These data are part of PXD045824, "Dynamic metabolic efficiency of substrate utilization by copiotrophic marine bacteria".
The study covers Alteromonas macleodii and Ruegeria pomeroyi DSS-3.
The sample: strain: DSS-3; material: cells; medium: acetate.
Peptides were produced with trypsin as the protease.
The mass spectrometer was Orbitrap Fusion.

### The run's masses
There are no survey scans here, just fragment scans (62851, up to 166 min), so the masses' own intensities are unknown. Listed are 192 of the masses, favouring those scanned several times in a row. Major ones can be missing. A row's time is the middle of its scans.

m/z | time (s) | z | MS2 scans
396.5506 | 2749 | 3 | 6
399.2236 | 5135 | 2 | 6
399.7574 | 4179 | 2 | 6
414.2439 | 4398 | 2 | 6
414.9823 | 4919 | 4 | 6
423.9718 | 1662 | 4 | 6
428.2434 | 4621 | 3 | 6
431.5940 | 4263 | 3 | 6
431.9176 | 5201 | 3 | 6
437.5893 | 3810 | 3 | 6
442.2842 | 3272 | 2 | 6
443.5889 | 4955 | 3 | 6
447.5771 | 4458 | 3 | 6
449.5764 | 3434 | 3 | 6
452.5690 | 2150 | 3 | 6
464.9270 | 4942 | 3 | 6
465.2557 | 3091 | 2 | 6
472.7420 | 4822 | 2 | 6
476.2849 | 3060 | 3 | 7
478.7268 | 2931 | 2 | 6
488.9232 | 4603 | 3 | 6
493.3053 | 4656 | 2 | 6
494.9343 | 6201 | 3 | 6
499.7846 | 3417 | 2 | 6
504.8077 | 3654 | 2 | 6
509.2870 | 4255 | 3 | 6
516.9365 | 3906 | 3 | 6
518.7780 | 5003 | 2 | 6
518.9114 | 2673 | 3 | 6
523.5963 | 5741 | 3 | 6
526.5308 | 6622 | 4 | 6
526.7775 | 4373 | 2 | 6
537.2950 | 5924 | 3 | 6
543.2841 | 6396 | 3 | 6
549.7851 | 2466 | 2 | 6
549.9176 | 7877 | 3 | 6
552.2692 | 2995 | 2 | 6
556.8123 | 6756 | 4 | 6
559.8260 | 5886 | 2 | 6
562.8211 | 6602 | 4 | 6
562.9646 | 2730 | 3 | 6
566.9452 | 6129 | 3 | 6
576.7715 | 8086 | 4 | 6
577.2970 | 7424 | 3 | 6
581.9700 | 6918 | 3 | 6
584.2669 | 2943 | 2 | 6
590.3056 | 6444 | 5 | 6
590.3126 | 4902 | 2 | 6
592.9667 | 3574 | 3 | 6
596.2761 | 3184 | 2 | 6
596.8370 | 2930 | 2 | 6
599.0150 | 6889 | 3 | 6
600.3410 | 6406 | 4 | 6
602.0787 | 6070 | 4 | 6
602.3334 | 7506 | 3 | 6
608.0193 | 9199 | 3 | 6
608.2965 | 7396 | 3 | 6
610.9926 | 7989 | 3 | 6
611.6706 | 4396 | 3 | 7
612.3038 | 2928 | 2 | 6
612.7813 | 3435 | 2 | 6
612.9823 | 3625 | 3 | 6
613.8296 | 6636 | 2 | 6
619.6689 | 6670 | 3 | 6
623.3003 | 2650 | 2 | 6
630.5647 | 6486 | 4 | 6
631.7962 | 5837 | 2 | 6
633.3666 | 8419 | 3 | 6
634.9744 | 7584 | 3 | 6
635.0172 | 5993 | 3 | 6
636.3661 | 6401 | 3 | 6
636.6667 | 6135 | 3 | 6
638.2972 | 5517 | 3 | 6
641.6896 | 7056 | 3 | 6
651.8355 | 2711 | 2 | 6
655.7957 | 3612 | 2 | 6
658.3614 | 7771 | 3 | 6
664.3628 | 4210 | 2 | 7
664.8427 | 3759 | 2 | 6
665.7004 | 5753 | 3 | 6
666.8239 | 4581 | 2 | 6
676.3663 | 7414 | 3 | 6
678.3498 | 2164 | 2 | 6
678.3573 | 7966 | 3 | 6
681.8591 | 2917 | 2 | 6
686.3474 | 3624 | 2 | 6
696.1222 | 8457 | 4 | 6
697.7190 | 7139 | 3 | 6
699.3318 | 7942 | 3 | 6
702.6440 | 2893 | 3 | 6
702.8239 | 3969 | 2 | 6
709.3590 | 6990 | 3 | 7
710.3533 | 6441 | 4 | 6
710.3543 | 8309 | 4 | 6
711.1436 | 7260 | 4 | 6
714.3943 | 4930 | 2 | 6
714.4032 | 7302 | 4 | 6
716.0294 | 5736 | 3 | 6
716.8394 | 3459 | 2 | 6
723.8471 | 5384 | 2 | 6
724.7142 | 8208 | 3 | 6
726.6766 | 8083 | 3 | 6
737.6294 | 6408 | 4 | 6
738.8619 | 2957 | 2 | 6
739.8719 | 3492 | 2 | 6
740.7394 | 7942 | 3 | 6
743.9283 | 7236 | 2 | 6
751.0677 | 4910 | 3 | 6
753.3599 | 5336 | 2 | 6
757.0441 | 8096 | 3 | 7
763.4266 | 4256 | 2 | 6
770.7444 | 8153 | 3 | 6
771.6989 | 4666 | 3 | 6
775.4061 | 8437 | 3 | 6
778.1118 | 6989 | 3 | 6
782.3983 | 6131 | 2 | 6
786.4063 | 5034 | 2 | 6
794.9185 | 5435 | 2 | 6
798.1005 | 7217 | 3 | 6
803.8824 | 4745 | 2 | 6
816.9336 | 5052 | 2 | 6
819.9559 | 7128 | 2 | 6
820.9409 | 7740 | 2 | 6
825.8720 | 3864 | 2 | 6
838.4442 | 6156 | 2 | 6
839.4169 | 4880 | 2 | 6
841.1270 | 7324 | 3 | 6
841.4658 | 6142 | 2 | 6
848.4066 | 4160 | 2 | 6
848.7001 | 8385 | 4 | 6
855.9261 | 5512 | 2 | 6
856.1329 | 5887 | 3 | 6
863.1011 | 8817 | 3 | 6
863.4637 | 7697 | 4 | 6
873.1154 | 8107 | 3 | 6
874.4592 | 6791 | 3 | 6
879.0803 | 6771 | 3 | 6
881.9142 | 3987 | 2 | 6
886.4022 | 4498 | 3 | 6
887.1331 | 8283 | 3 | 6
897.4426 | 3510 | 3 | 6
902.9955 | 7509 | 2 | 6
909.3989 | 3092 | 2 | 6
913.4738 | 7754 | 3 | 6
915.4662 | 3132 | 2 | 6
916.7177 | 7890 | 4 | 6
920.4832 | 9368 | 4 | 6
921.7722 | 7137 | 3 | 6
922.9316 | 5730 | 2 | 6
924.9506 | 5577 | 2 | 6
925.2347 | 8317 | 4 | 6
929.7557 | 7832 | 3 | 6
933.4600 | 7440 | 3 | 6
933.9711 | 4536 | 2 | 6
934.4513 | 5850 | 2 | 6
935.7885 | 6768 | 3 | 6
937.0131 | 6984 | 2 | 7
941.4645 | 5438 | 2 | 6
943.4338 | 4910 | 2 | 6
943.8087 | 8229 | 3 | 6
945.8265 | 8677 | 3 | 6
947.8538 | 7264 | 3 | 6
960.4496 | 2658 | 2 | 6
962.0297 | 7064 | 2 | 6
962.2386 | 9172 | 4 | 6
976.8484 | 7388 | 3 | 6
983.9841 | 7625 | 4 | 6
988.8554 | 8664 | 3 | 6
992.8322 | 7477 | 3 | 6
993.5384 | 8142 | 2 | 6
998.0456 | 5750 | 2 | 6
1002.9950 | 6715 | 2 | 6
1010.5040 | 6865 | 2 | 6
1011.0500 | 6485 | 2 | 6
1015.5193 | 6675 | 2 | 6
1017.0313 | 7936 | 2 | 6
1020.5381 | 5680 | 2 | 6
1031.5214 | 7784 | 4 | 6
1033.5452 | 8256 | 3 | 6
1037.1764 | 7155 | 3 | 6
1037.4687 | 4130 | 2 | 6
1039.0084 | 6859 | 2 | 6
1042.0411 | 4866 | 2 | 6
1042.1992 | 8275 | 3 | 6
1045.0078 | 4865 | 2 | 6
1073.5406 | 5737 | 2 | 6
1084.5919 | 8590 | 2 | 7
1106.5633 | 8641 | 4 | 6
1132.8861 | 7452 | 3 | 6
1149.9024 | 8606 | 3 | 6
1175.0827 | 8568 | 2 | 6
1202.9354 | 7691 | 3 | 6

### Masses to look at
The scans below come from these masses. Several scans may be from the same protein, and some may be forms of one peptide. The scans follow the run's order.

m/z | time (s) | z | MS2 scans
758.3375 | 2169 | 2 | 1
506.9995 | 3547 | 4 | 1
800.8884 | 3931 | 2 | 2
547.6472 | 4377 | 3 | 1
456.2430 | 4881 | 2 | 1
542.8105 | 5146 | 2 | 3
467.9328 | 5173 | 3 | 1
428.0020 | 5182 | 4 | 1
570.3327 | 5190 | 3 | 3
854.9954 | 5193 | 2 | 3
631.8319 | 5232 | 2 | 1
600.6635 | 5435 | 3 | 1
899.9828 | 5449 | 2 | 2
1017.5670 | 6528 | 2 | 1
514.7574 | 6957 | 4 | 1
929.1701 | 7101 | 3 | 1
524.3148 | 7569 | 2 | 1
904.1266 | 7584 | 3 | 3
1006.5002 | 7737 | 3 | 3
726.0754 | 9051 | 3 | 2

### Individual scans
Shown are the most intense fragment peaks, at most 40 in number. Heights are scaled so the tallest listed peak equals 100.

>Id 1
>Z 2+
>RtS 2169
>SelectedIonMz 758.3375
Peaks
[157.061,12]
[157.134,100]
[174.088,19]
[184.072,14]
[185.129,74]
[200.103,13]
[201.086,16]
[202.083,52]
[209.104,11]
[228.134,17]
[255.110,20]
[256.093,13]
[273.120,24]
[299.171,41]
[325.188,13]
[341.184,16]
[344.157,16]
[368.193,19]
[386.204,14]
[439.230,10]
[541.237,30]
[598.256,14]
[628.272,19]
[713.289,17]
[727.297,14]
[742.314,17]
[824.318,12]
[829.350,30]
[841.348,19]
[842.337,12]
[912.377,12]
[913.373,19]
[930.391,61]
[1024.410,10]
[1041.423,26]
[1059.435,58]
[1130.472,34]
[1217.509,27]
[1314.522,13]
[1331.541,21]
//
Ranking: {"ALNSAETSNSHADQA": "confident"}
Source protein: Transcriptional regulator PecS (pecS, Q5LMI0)
Assigned peaks: a2 = 157.134, internal-NS-28 = 174.088, internal-NS-18 = 184.072, b2 = 185.129, y2-18 = 200.103, y2-17 = 201.086, internal-NS = 202.083, internal-HA = 209.104, internal-LN = 228.134, internal-NSA-18 = 255.110, internal-NSA = 273.120, b3 = 299.171, b4-18 = 368.193, b4 = 386.204, b5-18 = 439.230, y5 = 541.237, y6 = 628.272, y7 = 742.314, y8 = 829.350, y9-18 = 912.377, y9-17 = 913.373, y9 = 930.391, y10-18 = 1041.423, y10 = 1059.435, y11 = 1130.472, y12 = 1217.509, y13-17 = 1314.522, y13 = 1331.541

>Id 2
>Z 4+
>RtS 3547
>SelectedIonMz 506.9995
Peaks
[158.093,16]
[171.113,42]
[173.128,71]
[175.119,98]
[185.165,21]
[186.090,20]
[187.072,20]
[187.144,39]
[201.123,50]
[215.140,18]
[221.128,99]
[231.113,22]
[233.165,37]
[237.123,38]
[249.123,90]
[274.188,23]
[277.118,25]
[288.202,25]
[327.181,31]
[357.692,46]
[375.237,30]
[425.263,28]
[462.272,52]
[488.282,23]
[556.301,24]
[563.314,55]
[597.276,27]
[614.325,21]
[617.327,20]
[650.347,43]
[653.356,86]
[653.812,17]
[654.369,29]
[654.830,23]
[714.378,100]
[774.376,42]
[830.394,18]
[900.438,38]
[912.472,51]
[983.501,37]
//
Ranking: unassigned

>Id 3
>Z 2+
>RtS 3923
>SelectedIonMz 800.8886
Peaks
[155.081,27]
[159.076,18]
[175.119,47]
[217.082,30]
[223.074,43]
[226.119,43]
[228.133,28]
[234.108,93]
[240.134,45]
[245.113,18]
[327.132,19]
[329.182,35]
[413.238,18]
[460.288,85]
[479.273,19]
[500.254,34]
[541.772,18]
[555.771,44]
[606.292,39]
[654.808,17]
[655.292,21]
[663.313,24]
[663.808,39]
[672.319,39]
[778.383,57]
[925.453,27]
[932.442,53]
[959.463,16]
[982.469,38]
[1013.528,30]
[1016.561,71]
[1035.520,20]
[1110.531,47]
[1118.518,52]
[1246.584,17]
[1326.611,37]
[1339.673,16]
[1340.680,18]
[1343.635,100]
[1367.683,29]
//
Ranking: {"ASVPGAPRPSDFGQTN": "fairly confident"}
Source protein: LysR family transcriptional regulator (HW564_12805, A0A850LI69)
Assigned peaks: b2 = 159.076, y2-17 = 217.082, internal-PGA = 226.119, y2 = 234.108, b3-18 = 240.134, internal-PGAPR = 479.273, y13-18^2 = 663.313, y13-17^2 = 663.808, y13^2 = 672.319, b11 = 1035.520, y10 = 1118.518, y12 = 1246.584, y13-17 = 1326.611, a14 = 1339.673, a14+i = 1340.680, y13 = 1343.635, b14 = 1367.683

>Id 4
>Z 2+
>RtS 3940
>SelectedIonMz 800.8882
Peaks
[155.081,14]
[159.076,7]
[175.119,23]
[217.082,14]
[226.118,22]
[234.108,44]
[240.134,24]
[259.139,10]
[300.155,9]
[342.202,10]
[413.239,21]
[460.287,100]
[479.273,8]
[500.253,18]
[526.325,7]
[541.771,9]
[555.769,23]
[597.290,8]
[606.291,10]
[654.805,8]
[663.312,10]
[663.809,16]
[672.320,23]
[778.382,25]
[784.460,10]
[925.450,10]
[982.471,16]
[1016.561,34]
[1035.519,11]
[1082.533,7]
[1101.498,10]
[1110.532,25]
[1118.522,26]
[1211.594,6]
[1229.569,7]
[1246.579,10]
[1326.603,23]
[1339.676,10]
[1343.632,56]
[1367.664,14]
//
Same precursor as scan 3 and at about the same time. The peaks in common include scan 3's b2, b11, b14, y2, y10, y12, y13 and y13^2.
Ranking: {"ASVPGAPRPSDFGQTN": "fairly confident"}
Source protein: LysR family transcriptional regulator (HW564_12805, A0A850LI69)
Assigned peaks: b2 = 159.076, y2-17 = 217.082, internal-PGA = 226.118, y2 = 234.108, b3-18 = 240.134, internal-PGAPR = 479.273, y13-18^2 = 663.312, y13-17^2 = 663.809, y13^2 = 672.320, b11 = 1035.519, y10-17 = 1101.498, y10 = 1118.522, y12 = 1246.579, y13-17 = 1326.603, a14 = 1339.676, y13 = 1343.632, b14 = 1367.664

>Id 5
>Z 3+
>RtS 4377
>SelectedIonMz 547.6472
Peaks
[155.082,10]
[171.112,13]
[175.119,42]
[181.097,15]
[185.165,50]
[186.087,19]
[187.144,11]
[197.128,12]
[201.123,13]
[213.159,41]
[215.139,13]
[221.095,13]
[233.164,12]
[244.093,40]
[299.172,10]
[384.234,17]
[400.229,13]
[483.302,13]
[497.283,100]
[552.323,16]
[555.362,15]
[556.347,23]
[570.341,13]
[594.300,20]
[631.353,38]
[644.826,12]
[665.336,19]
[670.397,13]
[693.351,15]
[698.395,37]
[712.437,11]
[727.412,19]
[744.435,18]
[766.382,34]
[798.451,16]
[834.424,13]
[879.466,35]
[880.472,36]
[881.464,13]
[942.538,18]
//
Ranking: {"RLNVSQPTISNALAR selected as M+1": "confident"}
Source protein: LysR family transcriptional regulator (HW564_12805, A0A850LI69)
Assigned peaks: y1 = 175.119, internal-NAL = 299.172, b3 = 384.234, b4 = 483.302, b5-18 = 552.323, b5 = 570.341, y6 = 631.353, a6 = 670.397, b6 = 698.395, y7-17 = 727.412, y7 = 744.435, b8-17 = 879.466, b8-17+i = 880.472, y9 = 942.538

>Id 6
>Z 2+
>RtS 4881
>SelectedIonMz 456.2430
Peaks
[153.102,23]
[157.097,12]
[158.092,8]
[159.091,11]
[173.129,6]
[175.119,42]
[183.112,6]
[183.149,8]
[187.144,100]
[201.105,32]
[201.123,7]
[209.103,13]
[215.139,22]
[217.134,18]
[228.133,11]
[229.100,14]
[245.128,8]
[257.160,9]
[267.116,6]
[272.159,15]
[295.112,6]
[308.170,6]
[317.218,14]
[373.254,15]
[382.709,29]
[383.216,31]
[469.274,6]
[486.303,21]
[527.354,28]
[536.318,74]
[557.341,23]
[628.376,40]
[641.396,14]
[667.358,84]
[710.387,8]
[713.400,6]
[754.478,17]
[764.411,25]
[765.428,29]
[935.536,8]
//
Ranking: {"FPMYVVR": "confident"}
Source protein: cytochrome-c oxidase (ccoN-1, Q5LMN7)
Assigned peaks: y1-17 = 158.092, y1 = 175.119, a2 = 217.134, b2 = 245.128, y2-17 = 257.160, y3 = 373.254, y6^2 = 382.709, y4 = 536.318, y5 = 667.358, y6 = 764.411
Likely interfering peptide: GVLNPIGLK/2 at m/z 455.79, with b2 = 157.097, y3 = 317.218, y5 = 527.354, y6 = 641.396, y7 = 754.478

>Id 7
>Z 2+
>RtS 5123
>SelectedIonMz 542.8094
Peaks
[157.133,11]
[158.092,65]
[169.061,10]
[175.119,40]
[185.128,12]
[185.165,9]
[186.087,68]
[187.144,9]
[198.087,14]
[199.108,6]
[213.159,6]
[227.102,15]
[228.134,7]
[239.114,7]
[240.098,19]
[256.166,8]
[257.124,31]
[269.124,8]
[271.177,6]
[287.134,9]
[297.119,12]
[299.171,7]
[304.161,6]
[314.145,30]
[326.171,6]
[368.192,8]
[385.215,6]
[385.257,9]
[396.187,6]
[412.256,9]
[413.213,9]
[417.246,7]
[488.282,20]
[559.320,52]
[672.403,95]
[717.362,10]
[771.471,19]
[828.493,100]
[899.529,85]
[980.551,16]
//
Ranking: {"NAAGVIAAIER": "confident"}
Source protein: 4-hydroxythreonine-4-phosphate dehydrogenase (pdxA-1, Q5LQN1)
Assigned peaks: internal-IA-28 = 157.133, a2 = 158.092, b2-17 = 169.061, y1 = 175.119, internal-IA = 185.128, internal-VI-28 = 185.165, b2 = 186.087, internal-VI = 213.159, internal-AGV = 228.134, b3-18 = 239.114, b3-17 = 240.098, internal-IAA = 256.166, b3 = 257.124, y2-17 = 287.134, b4-17 = 297.119, internal-AAGV = 299.171, y2 = 304.161, b4 = 314.145, b5-17 = 396.187, b5 = 413.213, y3 = 417.246, y4 = 488.282, y5 = 559.320, y6 = 672.403, y7 = 771.471, y8 = 828.493, y9 = 899.529

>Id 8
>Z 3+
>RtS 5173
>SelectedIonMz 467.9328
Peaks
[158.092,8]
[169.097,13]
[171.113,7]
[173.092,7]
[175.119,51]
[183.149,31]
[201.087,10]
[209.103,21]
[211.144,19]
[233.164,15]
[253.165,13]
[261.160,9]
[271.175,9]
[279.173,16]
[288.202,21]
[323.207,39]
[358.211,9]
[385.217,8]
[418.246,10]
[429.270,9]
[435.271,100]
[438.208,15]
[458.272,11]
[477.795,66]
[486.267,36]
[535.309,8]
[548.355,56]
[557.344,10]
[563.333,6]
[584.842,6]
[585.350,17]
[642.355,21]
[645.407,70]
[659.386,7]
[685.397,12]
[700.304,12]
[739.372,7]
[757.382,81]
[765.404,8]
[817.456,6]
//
Ranking: {"LRDTVGDPLFIR": "confident"}
Source protein: LysR family transcriptional regulator (HW564_12805, A0A850LI69)
Assigned peaks: y1-17 = 158.092, y1 = 175.119, internal-PL-28 = 183.149, internal-PL = 211.144, internal-LF-28 = 233.164, b2-17 = 253.165, internal-LF = 261.160, y2-17 = 271.175, y2 = 288.202, y5^2 = 323.207, internal-PLF = 358.211, b3 = 385.217, y3-17 = 418.246, y3 = 435.271, a4 = 458.272, b4 = 486.267, y4 = 548.355, b6 = 642.355, y5 = 645.407, b7-18 = 739.372, b7 = 757.382, y7 = 817.456

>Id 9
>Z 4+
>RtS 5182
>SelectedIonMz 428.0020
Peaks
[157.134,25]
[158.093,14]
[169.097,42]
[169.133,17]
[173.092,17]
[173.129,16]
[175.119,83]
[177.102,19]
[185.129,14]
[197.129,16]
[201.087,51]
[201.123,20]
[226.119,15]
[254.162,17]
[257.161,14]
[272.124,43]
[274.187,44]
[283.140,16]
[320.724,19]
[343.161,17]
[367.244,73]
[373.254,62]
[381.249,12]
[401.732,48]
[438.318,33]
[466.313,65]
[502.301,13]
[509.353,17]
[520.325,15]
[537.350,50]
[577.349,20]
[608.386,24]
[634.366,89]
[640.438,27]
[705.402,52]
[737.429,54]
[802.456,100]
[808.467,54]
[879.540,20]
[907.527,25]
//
Ranking: {"RPLVAAEAVPAGGFVVR": "confident"}
Source protein: serine-type D-Ala-D-Ala carboxypeptidase (SPO2739, Q5LPW0)
Assigned peaks: y1-17 = 158.093, internal-PA = 169.097, internal-VP-28 = 169.133, internal-AE-28 = 173.092, y1 = 175.119, internal-VP = 197.129, internal-AE = 201.087, internal-PAG = 226.119, b2 = 254.162, y2-17 = 257.161, internal-AAE = 272.124, y2 = 274.187, internal-PAGG = 283.140, internal-AAEA = 343.161, b3 = 367.244, y3 = 373.254, internal-PLVA = 381.249, y8^2 = 401.732, a4 = 438.318, b4 = 466.313, a5 = 509.353, y4 = 520.325, b5 = 537.350, y5 = 577.349, b6 = 608.386, y6 = 634.366, y7 = 705.402, b7 = 737.429, y8 = 802.456, b8 = 808.467, a9 = 879.540, b9 = 907.527

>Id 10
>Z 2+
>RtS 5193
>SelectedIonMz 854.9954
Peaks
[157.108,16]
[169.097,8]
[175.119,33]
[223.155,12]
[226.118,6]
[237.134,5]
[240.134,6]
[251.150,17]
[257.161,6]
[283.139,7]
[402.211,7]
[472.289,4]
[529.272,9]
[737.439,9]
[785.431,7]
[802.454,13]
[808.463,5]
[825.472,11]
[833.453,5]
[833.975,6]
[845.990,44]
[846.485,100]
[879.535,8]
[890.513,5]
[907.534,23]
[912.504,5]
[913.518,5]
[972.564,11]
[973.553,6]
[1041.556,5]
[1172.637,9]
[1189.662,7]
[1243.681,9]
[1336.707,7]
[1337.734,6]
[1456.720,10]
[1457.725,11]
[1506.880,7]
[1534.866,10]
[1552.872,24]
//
Same neutral mass as scan 9, in a different charge state and at about the same time. The peaks in common include scan 9's b8, b9, y1 and y8.
Ranking: {"RPLVAAEAVPAGGFVVR": "confident"}
Source protein: serine-type D-Ala-D-Ala carboxypeptidase (SPO2739, Q5LPW0)
Assigned peaks: y1-18 = 157.108, internal-PA = 169.097, y1 = 175.119, internal-PAG = 226.118, b2-17 = 237.134, y2-17 = 257.161, internal-PAGG = 283.139, internal-PAGGFV = 529.272, y8-17 = 785.431, y8 = 802.454, b8 = 808.463, precursor-18^2 = 845.990, precursor-17^2 = 846.485, a9 = 879.535, b9-17 = 890.513, b9 = 907.534, y10 = 972.564, y12 = 1172.637, b13 = 1189.662, y13 = 1243.681, a16 = 1506.880, b16 = 1534.866, y16 = 1552.872

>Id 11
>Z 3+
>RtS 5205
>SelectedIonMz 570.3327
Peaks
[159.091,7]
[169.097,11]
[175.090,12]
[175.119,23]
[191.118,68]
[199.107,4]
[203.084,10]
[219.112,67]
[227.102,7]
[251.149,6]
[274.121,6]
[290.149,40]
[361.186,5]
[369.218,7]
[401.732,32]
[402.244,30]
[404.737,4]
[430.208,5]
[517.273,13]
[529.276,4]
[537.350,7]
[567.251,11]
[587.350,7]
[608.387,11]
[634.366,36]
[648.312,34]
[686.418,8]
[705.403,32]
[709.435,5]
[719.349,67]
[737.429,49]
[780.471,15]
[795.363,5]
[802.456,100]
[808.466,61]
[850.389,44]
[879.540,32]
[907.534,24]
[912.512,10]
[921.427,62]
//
Same neutral mass as scan 10, in a different charge state and at about the same time. The peaks in common include scan 10's b8, b9, y1 and y8.
Ranking: {"RPLVAAEAVPAGGFVVR": "confident"}
Source protein: serine-type D-Ala-D-Ala carboxypeptidase (SPO2739, Q5LPW0)
Assigned peaks: y1 = 175.119, internal-GGFV = 361.186, b7^2 = 369.218, y8^2 = 401.732, b8^2 = 404.737, internal-PAGGF = 430.208, internal-PAGGFV = 529.276, b5 = 537.350, b6 = 608.387, y6 = 634.366, y7 = 705.403, a7 = 709.435, b7 = 737.429, a8 = 780.471, y8 = 802.456, b8 = 808.466, a9 = 879.540, b9 = 907.534
Likely interfering peptide: HLSNDVEPEVVEALR/3 at m/z 569.63, with b2 = 251.149, b5 = 567.251, y5 = 587.350, y6 = 686.418, b7 = 795.363, y8 = 912.512

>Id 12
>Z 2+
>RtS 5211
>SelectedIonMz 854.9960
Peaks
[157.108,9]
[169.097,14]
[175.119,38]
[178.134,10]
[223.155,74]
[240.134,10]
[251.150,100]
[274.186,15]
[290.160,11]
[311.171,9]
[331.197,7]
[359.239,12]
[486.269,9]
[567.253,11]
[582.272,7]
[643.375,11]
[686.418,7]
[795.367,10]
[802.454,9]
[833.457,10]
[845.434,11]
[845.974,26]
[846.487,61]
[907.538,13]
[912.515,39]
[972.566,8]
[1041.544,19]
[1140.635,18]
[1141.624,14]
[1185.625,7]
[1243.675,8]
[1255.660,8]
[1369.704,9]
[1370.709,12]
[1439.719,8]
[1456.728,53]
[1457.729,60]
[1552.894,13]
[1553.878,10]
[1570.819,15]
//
The same neutral mass as scan 11, at another charge and at about the same time. Recurring here: scan 11's b9, y1 and y8.
Ranking: {"RPLVAAEAVPAGGFVVR": "fairly confident"}
Source protein: serine-type D-Ala-D-Ala carboxypeptidase (SPO2739, Q5LPW0)
Assigned peaks: y1-18 = 157.108, y1 = 175.119, y2 = 274.186, y8 = 802.454, precursor-17^2 = 846.487, b9 = 907.538, y10 = 972.566, y13 = 1243.675, y16 = 1552.894
Likely interfering peptide: HLSNDVEPEVVEALR/2 at m/z 853.94, with b2 = 251.150, y3 = 359.239, b5 = 567.253, y6 = 686.418, b7 = 795.367, y8 = 912.515, y13 = 1456.728

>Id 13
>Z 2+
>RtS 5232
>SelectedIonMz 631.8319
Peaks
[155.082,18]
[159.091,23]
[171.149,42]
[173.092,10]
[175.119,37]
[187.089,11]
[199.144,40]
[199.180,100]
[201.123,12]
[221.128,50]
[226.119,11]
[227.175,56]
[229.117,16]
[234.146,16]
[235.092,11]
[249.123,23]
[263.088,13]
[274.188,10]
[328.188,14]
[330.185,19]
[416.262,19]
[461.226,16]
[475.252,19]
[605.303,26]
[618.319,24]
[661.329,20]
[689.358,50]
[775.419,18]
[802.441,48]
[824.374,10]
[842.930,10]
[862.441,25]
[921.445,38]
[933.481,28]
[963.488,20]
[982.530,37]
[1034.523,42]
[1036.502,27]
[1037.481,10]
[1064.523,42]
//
Ranking: {"VVMMLASDQLR": "confident"}
Source protein: 4-hydroxythreonine-4-phosphate dehydrogenase (pdxA-1, Q5LQN1)
Assigned peaks: a2 = 171.149, y1 = 175.119, b2 = 199.144, b3 = 330.185, y3 = 416.262, b4 = 461.226, y5 = 618.319, y6 = 689.358, y7 = 802.441, y8 = 933.481, y9 = 1064.523

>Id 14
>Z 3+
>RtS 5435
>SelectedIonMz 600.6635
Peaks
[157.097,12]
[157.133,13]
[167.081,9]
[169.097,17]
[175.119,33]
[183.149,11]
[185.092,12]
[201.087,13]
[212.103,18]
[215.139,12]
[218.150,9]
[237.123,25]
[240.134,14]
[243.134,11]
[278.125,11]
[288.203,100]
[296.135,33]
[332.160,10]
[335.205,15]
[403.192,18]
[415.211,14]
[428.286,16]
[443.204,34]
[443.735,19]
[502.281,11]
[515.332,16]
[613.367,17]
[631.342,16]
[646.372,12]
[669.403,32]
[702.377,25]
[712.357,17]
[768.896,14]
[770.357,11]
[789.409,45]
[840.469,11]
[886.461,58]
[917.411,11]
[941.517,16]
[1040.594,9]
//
Ranking: {"GTVPAYAVVTGNPGQVIR selected as M+1": "fairly confident"}
Assigned peaks: y1 = 175.119, b3-18 = 240.134, y2 = 288.203, internal-PAY = 332.160, y6^2 = 335.205, y4 = 515.332, y6 = 669.403, y8 = 840.469, y9 = 941.517, y10 = 1040.594

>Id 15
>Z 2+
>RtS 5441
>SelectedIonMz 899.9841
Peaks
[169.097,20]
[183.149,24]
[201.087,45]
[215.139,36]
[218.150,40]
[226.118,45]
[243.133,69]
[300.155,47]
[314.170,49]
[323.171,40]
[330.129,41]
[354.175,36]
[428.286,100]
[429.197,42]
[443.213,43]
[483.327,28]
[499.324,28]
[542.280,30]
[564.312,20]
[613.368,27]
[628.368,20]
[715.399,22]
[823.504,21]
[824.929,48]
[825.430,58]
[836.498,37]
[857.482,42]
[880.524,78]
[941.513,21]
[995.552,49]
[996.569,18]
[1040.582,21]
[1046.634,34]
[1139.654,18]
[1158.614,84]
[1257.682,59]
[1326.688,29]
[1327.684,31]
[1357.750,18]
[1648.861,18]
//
Ranking: {"IEAEVVYDGPINAPIAK": "confident"}
Source protein: serine-type D-Ala-D-Ala carboxypeptidase (SPO2739, Q5LPW0)
Assigned peaks: internal-AP = 169.097, internal-EA = 201.087, a2 = 215.139, y2 = 218.150, b2 = 243.133, internal-AEV = 300.155, b3 = 314.170, internal-EAE = 330.129, y4 = 428.286, internal-EAEV = 429.197, b4 = 443.213, y5 = 499.324, b5 = 542.280, y6 = 613.368, y8 = 823.504, y9 = 880.524, y10 = 995.552, y11 = 1158.614, y12 = 1257.682
Likely interfering peptide: KQIIPAGQPLPPQPSANEISPEALAK/3 at m/z 898.83, with b4 = 483.327, y6 = 628.368, y7 = 715.399, b8 = 836.498, b10 = 1046.634, y13 = 1326.688, y16 = 1648.861

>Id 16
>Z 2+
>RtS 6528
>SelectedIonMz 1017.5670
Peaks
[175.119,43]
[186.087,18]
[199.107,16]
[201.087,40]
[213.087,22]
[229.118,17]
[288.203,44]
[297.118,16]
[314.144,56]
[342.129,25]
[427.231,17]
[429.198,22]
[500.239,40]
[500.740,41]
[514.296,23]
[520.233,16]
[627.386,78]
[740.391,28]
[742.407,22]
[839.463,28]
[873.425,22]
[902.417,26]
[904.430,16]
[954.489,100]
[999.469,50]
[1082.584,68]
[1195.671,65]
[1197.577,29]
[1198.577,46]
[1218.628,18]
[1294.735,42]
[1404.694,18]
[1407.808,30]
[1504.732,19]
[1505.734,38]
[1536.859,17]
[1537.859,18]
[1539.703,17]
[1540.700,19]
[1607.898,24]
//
Ranking: {"GQQLAELVIKPDDLPEIR": "confident"}
Source protein: serine-type D-Ala-D-Ala carboxypeptidase (SPO2739, Q5LPW0)
Assigned peaks: y1 = 175.119, b2 = 186.087, internal-AE = 201.087, internal-PD = 213.087, internal-DL = 229.118, y2 = 288.203, b3-17 = 297.118, b3 = 314.144, b4 = 427.231, y4 = 514.296, y5 = 627.386, b7 = 740.391, y6 = 742.407, b8 = 839.463, y8 = 954.489, y9 = 1082.584, y10 = 1195.671, y11 = 1294.735, y12 = 1407.808, y13 = 1536.859, y13+i = 1537.859, y14 = 1607.898
Likely interfering peptide: FPTLGGLAAHLSQGSAPDEPTPPAVDSEER/3 at m/z 1016.16, with y4 = 520.233, y8 = 902.417, y9 = 999.469, y11 = 1197.577

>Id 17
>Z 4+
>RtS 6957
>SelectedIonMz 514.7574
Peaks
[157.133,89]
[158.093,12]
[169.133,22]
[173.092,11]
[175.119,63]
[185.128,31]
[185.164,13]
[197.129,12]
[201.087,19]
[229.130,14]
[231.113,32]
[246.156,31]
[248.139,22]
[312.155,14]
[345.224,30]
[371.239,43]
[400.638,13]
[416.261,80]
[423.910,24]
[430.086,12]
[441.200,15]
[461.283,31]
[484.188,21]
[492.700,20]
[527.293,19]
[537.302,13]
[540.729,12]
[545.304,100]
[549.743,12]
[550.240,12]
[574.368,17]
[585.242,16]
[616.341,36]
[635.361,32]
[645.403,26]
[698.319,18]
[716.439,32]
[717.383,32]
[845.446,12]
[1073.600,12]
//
Ranking: unidentified
Some peaks fit a peptide that may have been co-isolated: QFPVDEIAALASRK/3 at m/z 515.62, with y4 = 461.283, y5 = 574.368, y6 = 645.403, y7 = 716.439, y10 = 1073.600

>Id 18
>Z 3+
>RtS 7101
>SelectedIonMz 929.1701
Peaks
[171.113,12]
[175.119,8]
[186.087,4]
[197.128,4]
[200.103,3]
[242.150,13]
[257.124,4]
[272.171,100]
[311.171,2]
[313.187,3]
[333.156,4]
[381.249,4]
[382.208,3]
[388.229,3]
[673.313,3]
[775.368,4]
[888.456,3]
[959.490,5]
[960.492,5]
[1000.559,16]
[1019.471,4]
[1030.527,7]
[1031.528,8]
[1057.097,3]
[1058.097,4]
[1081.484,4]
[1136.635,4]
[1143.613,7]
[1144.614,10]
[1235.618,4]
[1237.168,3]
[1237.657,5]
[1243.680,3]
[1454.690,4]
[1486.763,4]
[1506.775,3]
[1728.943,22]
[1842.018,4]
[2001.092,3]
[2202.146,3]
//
Ranking: {"AVAASDSALPVLALPFAAPTQPGRPDPR": "fairly confident"}
Source protein: 4-hydroxythreonine-4-phosphate dehydrogenase (pdxA-1, Q5LQN1)
Assigned peaks: b2 = 171.113, y1 = 175.119, internal-PV = 197.128, b3 = 242.150, y2 = 272.171, b4 = 313.187, internal-ALPV = 381.249, b5-18 = 382.208, b8 = 673.313, y19^2 = 1000.559, y20^2 = 1057.097, y24^2 = 1237.168, y14 = 1506.775
Likely interfering peptide: AQGLGDAVIAALSANDAAAR/2 at m/z 927.99, with b2 = 200.103, b3 = 257.124, y4 = 388.229, y8 = 775.368, y9 = 888.456, y10 = 959.490, y11 = 1030.527, y12 = 1143.613

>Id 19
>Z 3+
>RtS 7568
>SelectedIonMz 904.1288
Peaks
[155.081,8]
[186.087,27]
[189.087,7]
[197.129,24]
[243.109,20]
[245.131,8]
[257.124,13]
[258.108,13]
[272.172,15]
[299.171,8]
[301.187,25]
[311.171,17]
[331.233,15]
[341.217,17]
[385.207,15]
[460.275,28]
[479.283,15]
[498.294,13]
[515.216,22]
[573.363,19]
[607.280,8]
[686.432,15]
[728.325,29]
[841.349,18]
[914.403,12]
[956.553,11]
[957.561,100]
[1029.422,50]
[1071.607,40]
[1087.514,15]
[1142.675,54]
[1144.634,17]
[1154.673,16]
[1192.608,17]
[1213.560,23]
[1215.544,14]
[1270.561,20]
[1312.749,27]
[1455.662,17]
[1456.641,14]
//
Ranking: {"TSPDHGTAFDIAGQGIANPSSLIEALK": "confident"}
Source protein: 4-hydroxythreonine-4-phosphate dehydrogenase (pdxA-1, Q5LQN1)
Assigned peaks: internal-GQ = 186.087, b2 = 189.087, internal-GQG = 243.109, internal-AGQ = 257.124, internal-QGI = 299.171, y3 = 331.233, internal-PSSL = 385.207, y4 = 460.275, y9^2 = 479.283, internal-PSSLI = 498.294, b10^2 = 515.216, y5 = 573.363, b12^2 = 607.280, y6 = 686.432, b15^2 = 728.325, b9 = 914.403, y9 = 957.561, b10 = 1029.422, y10 = 1071.607, b12 = 1213.560, b13 = 1270.561, y13 = 1312.749, b15 = 1455.662

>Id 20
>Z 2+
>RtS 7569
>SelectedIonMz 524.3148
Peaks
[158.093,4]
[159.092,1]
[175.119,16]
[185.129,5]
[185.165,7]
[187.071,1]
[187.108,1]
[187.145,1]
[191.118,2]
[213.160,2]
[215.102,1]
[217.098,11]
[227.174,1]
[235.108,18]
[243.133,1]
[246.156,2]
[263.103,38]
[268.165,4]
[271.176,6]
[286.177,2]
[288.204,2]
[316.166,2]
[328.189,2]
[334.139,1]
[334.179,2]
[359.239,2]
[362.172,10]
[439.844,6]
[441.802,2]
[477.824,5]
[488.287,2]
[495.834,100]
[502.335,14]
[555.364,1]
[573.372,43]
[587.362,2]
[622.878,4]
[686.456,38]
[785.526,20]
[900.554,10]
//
Ranking: {"FDVLATLLR": "confident"}
Source protein: Transcriptional regulator PecS (pecS, Q5LMI0)
Assigned peaks: y1-17 = 158.093, y1 = 175.119, internal-LA = 185.129, internal-VL-28 = 185.165, internal-DV-28 = 187.108, internal-VL = 213.160, internal-DV = 215.102, internal-LL = 227.174, a2 = 235.108, b2 = 263.103, internal-LAT-18 = 268.165, y2-17 = 271.176, internal-LAT = 286.177, y2 = 288.204, internal-DVL = 328.189, a3 = 334.179, b3 = 362.172, y4 = 502.335, y5-18 = 555.364, y5 = 573.372, y6 = 686.456, y7 = 785.526, y8 = 900.554

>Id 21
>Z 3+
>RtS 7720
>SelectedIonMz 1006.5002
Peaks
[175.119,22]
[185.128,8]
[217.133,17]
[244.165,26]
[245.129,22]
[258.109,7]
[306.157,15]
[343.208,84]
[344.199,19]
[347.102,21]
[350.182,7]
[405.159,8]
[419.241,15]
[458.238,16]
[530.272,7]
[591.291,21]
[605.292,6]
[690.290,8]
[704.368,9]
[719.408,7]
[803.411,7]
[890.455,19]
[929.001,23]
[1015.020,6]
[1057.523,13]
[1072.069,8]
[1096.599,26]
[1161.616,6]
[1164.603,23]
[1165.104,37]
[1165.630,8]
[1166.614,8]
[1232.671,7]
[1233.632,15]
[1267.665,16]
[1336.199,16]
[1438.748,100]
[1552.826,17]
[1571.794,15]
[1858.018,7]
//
Ranking: {"ADC(cam)PFVWIGDPAHLPSGTPVTLLDDPAR": "fairly confident"}
Source protein: 4-hydroxythreonine-4-phosphate dehydrogenase (pdxA-1, Q5LQN1)
Assigned peaks: y1 = 175.119, internal-PF-28 = 217.133, internal-PF = 245.129, internal-PAH = 306.157, y3 = 343.208, internal-PFV = 344.199, b3 = 347.102, internal-C(cam)PF = 405.159, internal-PAHL = 419.241, y4 = 458.238, internal-PFVW = 530.272, b6 = 690.290, y18^2 = 929.001, y20^2 = 1015.020, y10 = 1096.599, y22^2 = 1164.603, y22^2+i = 1165.104, y25^2 = 1336.199, y14 = 1438.748

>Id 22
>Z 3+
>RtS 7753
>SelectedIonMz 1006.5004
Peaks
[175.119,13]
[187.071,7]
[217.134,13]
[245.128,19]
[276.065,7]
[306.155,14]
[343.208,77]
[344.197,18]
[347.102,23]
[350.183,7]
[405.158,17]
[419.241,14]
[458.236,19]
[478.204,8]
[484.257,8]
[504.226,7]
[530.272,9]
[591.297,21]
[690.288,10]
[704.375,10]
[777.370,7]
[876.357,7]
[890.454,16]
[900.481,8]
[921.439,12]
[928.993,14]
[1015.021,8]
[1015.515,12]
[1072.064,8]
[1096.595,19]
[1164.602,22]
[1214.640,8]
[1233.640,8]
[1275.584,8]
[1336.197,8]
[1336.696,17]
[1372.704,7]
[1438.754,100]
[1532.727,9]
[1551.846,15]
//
The same precursor as scan 21. Shared peaks include that scan's y3, y4, y10, y14, y18^2, y20^2, y22^2 and y25^2.
Ranking: {"ADC(cam)PFVWIGDPAHLPSGTPVTLLDDPAR": "fairly confident"}
Source protein: 4-hydroxythreonine-4-phosphate dehydrogenase (pdxA-1, Q5LQN1)
Assigned peaks: y1 = 175.119, b2 = 187.071, internal-PF-28 = 217.134, internal-PF = 245.128, internal-DC(cam) = 276.065, internal-PAH = 306.155, y3 = 343.208, internal-PFV = 344.197, b3 = 347.102, internal-C(cam)PF = 405.158, internal-PAHL = 419.241, y4 = 458.236, internal-C(cam)PFV = 504.226, internal-PFVW = 530.272, b6 = 690.288, y8 = 900.481, y18^2 = 928.993, y20^2 = 1015.021, y20^2+i = 1015.515, y10 = 1096.595, y22^2 = 1164.602, y25^2 = 1336.197, y25^2+i = 1336.696, y14 = 1438.754, y15 = 1551.846

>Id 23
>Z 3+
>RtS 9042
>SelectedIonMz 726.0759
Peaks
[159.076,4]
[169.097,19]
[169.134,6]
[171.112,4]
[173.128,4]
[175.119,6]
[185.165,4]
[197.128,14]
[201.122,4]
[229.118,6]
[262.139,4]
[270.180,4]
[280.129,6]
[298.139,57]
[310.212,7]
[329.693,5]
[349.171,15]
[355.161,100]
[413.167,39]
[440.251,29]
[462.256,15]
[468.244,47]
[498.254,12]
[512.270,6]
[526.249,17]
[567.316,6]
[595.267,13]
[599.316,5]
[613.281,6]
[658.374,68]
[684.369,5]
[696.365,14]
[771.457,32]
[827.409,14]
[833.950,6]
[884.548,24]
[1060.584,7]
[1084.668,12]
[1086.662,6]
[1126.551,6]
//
Ranking: {"(pyro)-QSVGLVPAEDLSLLLPVLSDK": "confident"}
Source protein: serine-type D-Ala-D-Ala carboxypeptidase (SPO2739, Q5LPW0)
Assigned peaks: internal-PA = 169.097, internal-VP-28 = 169.134, internal-GL = 171.112, internal-LS-28 = 173.128, internal-VP = 197.128, internal-LS = 201.122, internal-DL = 229.118, y2 = 262.139, internal-VGL = 270.180, b3-18 = 280.129, b3 = 298.139, internal-LVP = 310.212, y6^2 = 329.693, y3 = 349.171, b4 = 355.161, internal-PAED = 413.167, a5 = 440.251, y4 = 462.256, b5 = 468.244, internal-PVLSD = 512.270, internal-PAEDL = 526.249, b6 = 567.316, internal-PAEDLS = 613.281, y6 = 658.374, y7 = 771.457, y8 = 884.548, y10 = 1084.668

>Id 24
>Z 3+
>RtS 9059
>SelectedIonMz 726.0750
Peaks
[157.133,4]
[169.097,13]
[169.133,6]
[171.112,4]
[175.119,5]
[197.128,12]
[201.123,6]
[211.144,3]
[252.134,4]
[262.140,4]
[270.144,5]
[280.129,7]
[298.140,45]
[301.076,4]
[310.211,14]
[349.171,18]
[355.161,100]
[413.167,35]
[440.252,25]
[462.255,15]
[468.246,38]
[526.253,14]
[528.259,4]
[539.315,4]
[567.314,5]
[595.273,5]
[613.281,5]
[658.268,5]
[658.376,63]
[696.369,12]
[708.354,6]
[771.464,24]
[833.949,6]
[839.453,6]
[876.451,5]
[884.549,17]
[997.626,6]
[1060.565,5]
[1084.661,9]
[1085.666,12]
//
Same precursor as scan 23 and at about the same time. The peaks in common include that scan's b6, y2, y3, y4, y6, y7, y8 and y10.
Ranking: {"(pyro)-QSVGLVPAEDLSLLLPVLSDK": "confident"}
Source protein: serine-type D-Ala-D-Ala carboxypeptidase (SPO2739, Q5LPW0)
Assigned peaks: internal-PA = 169.097, internal-VP-28 = 169.133, internal-GL = 171.112, internal-VP = 197.128, internal-LS = 201.123, internal-LP = 211.144, y2 = 262.140, a3 = 270.144, b3-18 = 280.129, b3 = 298.140, internal-LVP = 310.211, y3 = 349.171, b4 = 355.161, internal-PAED = 413.167, a5 = 440.252, y4 = 462.255, b5 = 468.246, internal-PAEDL = 526.253, a6 = 539.315, b6 = 567.314, internal-PAEDLS = 613.281, y6 = 658.376, y7 = 771.464, y8 = 884.549, y9 = 997.626, y10 = 1084.661, y10+i = 1085.666

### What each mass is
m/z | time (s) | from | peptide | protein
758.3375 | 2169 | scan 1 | ALNSAETSNSHADQA | pecS
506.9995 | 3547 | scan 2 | unlabelled | -
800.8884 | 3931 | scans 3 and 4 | ASVPGAPRPSDFGQTN | LysR family transcriptional regulator (A0A850LI69)
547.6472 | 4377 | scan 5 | RLNVSQPTISNALAR selected as M+1 | LysR family transcriptional regulator (A0A850LI69)
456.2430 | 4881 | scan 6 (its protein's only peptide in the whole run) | FPMYVVR | ccoN-1 (rests on one peptide)
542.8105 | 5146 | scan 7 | NAAGVIAAIER | pdxA-1
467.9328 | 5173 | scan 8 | LRDTVGDPLFIR | LysR family transcriptional regulator (A0A850LI69)
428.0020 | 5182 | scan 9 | RPLVAAEAVPAGGFVVR | serine-type D-Ala-D-Ala carboxypeptidase (Q5LPW0)
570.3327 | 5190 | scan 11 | RPLVAAEAVPAGGFVVR | serine-type D-Ala-D-Ala carboxypeptidase (Q5LPW0)
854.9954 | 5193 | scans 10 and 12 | RPLVAAEAVPAGGFVVR | serine-type D-Ala-D-Ala carboxypeptidase (Q5LPW0)
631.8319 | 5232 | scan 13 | VVMMLASDQLR | pdxA-1
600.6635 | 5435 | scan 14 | GTVPAYAVVTGNPGQVIR selected as M+1 | -
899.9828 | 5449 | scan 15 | IEAEVVYDGPINAPIAK | serine-type D-Ala-D-Ala carboxypeptidase (Q5LPW0)
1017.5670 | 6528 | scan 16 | GQQLAELVIKPDDLPEIR | serine-type D-Ala-D-Ala carboxypeptidase (Q5LPW0)
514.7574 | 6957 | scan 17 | unlabelled | -
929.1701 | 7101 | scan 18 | AVAASDSALPVLALPFAAPTQPGRPDPR | pdxA-1
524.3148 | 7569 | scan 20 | FDVLATLLR | pecS
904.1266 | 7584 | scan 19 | TSPDHGTAFDIAGQGIANPSSLIEALK | pdxA-1
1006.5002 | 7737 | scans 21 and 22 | ADC(cam)PFVWIGDPAHLPSGTPVTLLDDPAR | pdxA-1
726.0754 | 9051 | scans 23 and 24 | (pyro)-QSVGLVPAEDLSLLLPVLSDK | serine-type D-Ala-D-Ala carboxypeptidase (Q5LPW0)

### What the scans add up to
- Scans 1 and 20: 2 peptides of Transcriptional regulator PecS (pecS, Q5LMI0). These scans cover residues 54-62 and 155-169 of its 169 residues.
- Scans 3, 4, 5 and 8: 3 peptides of LysR family transcriptional regulator (HW564_12805, A0A850LI69). These scans cover residues 41-67 and 321-336 of its 336 residues.
- Scans 7, 13, 18, 19, 21 and 22: 5 peptides of 4-hydroxythreonine-4-phosphate dehydrogenase (pdxA-1, Q5LQN1). These scans cover residues 28-94, 141-151 and 284-310 of its 319 residues.
- Scans 9, 10, 11, 12, 15, 16, 23 and 24: 4 peptides of serine-type D-Ala-D-Ala carboxypeptidase (SPO2739, Q5LPW0). These scans cover residues 295-315 and 317-368 of its 388 residues.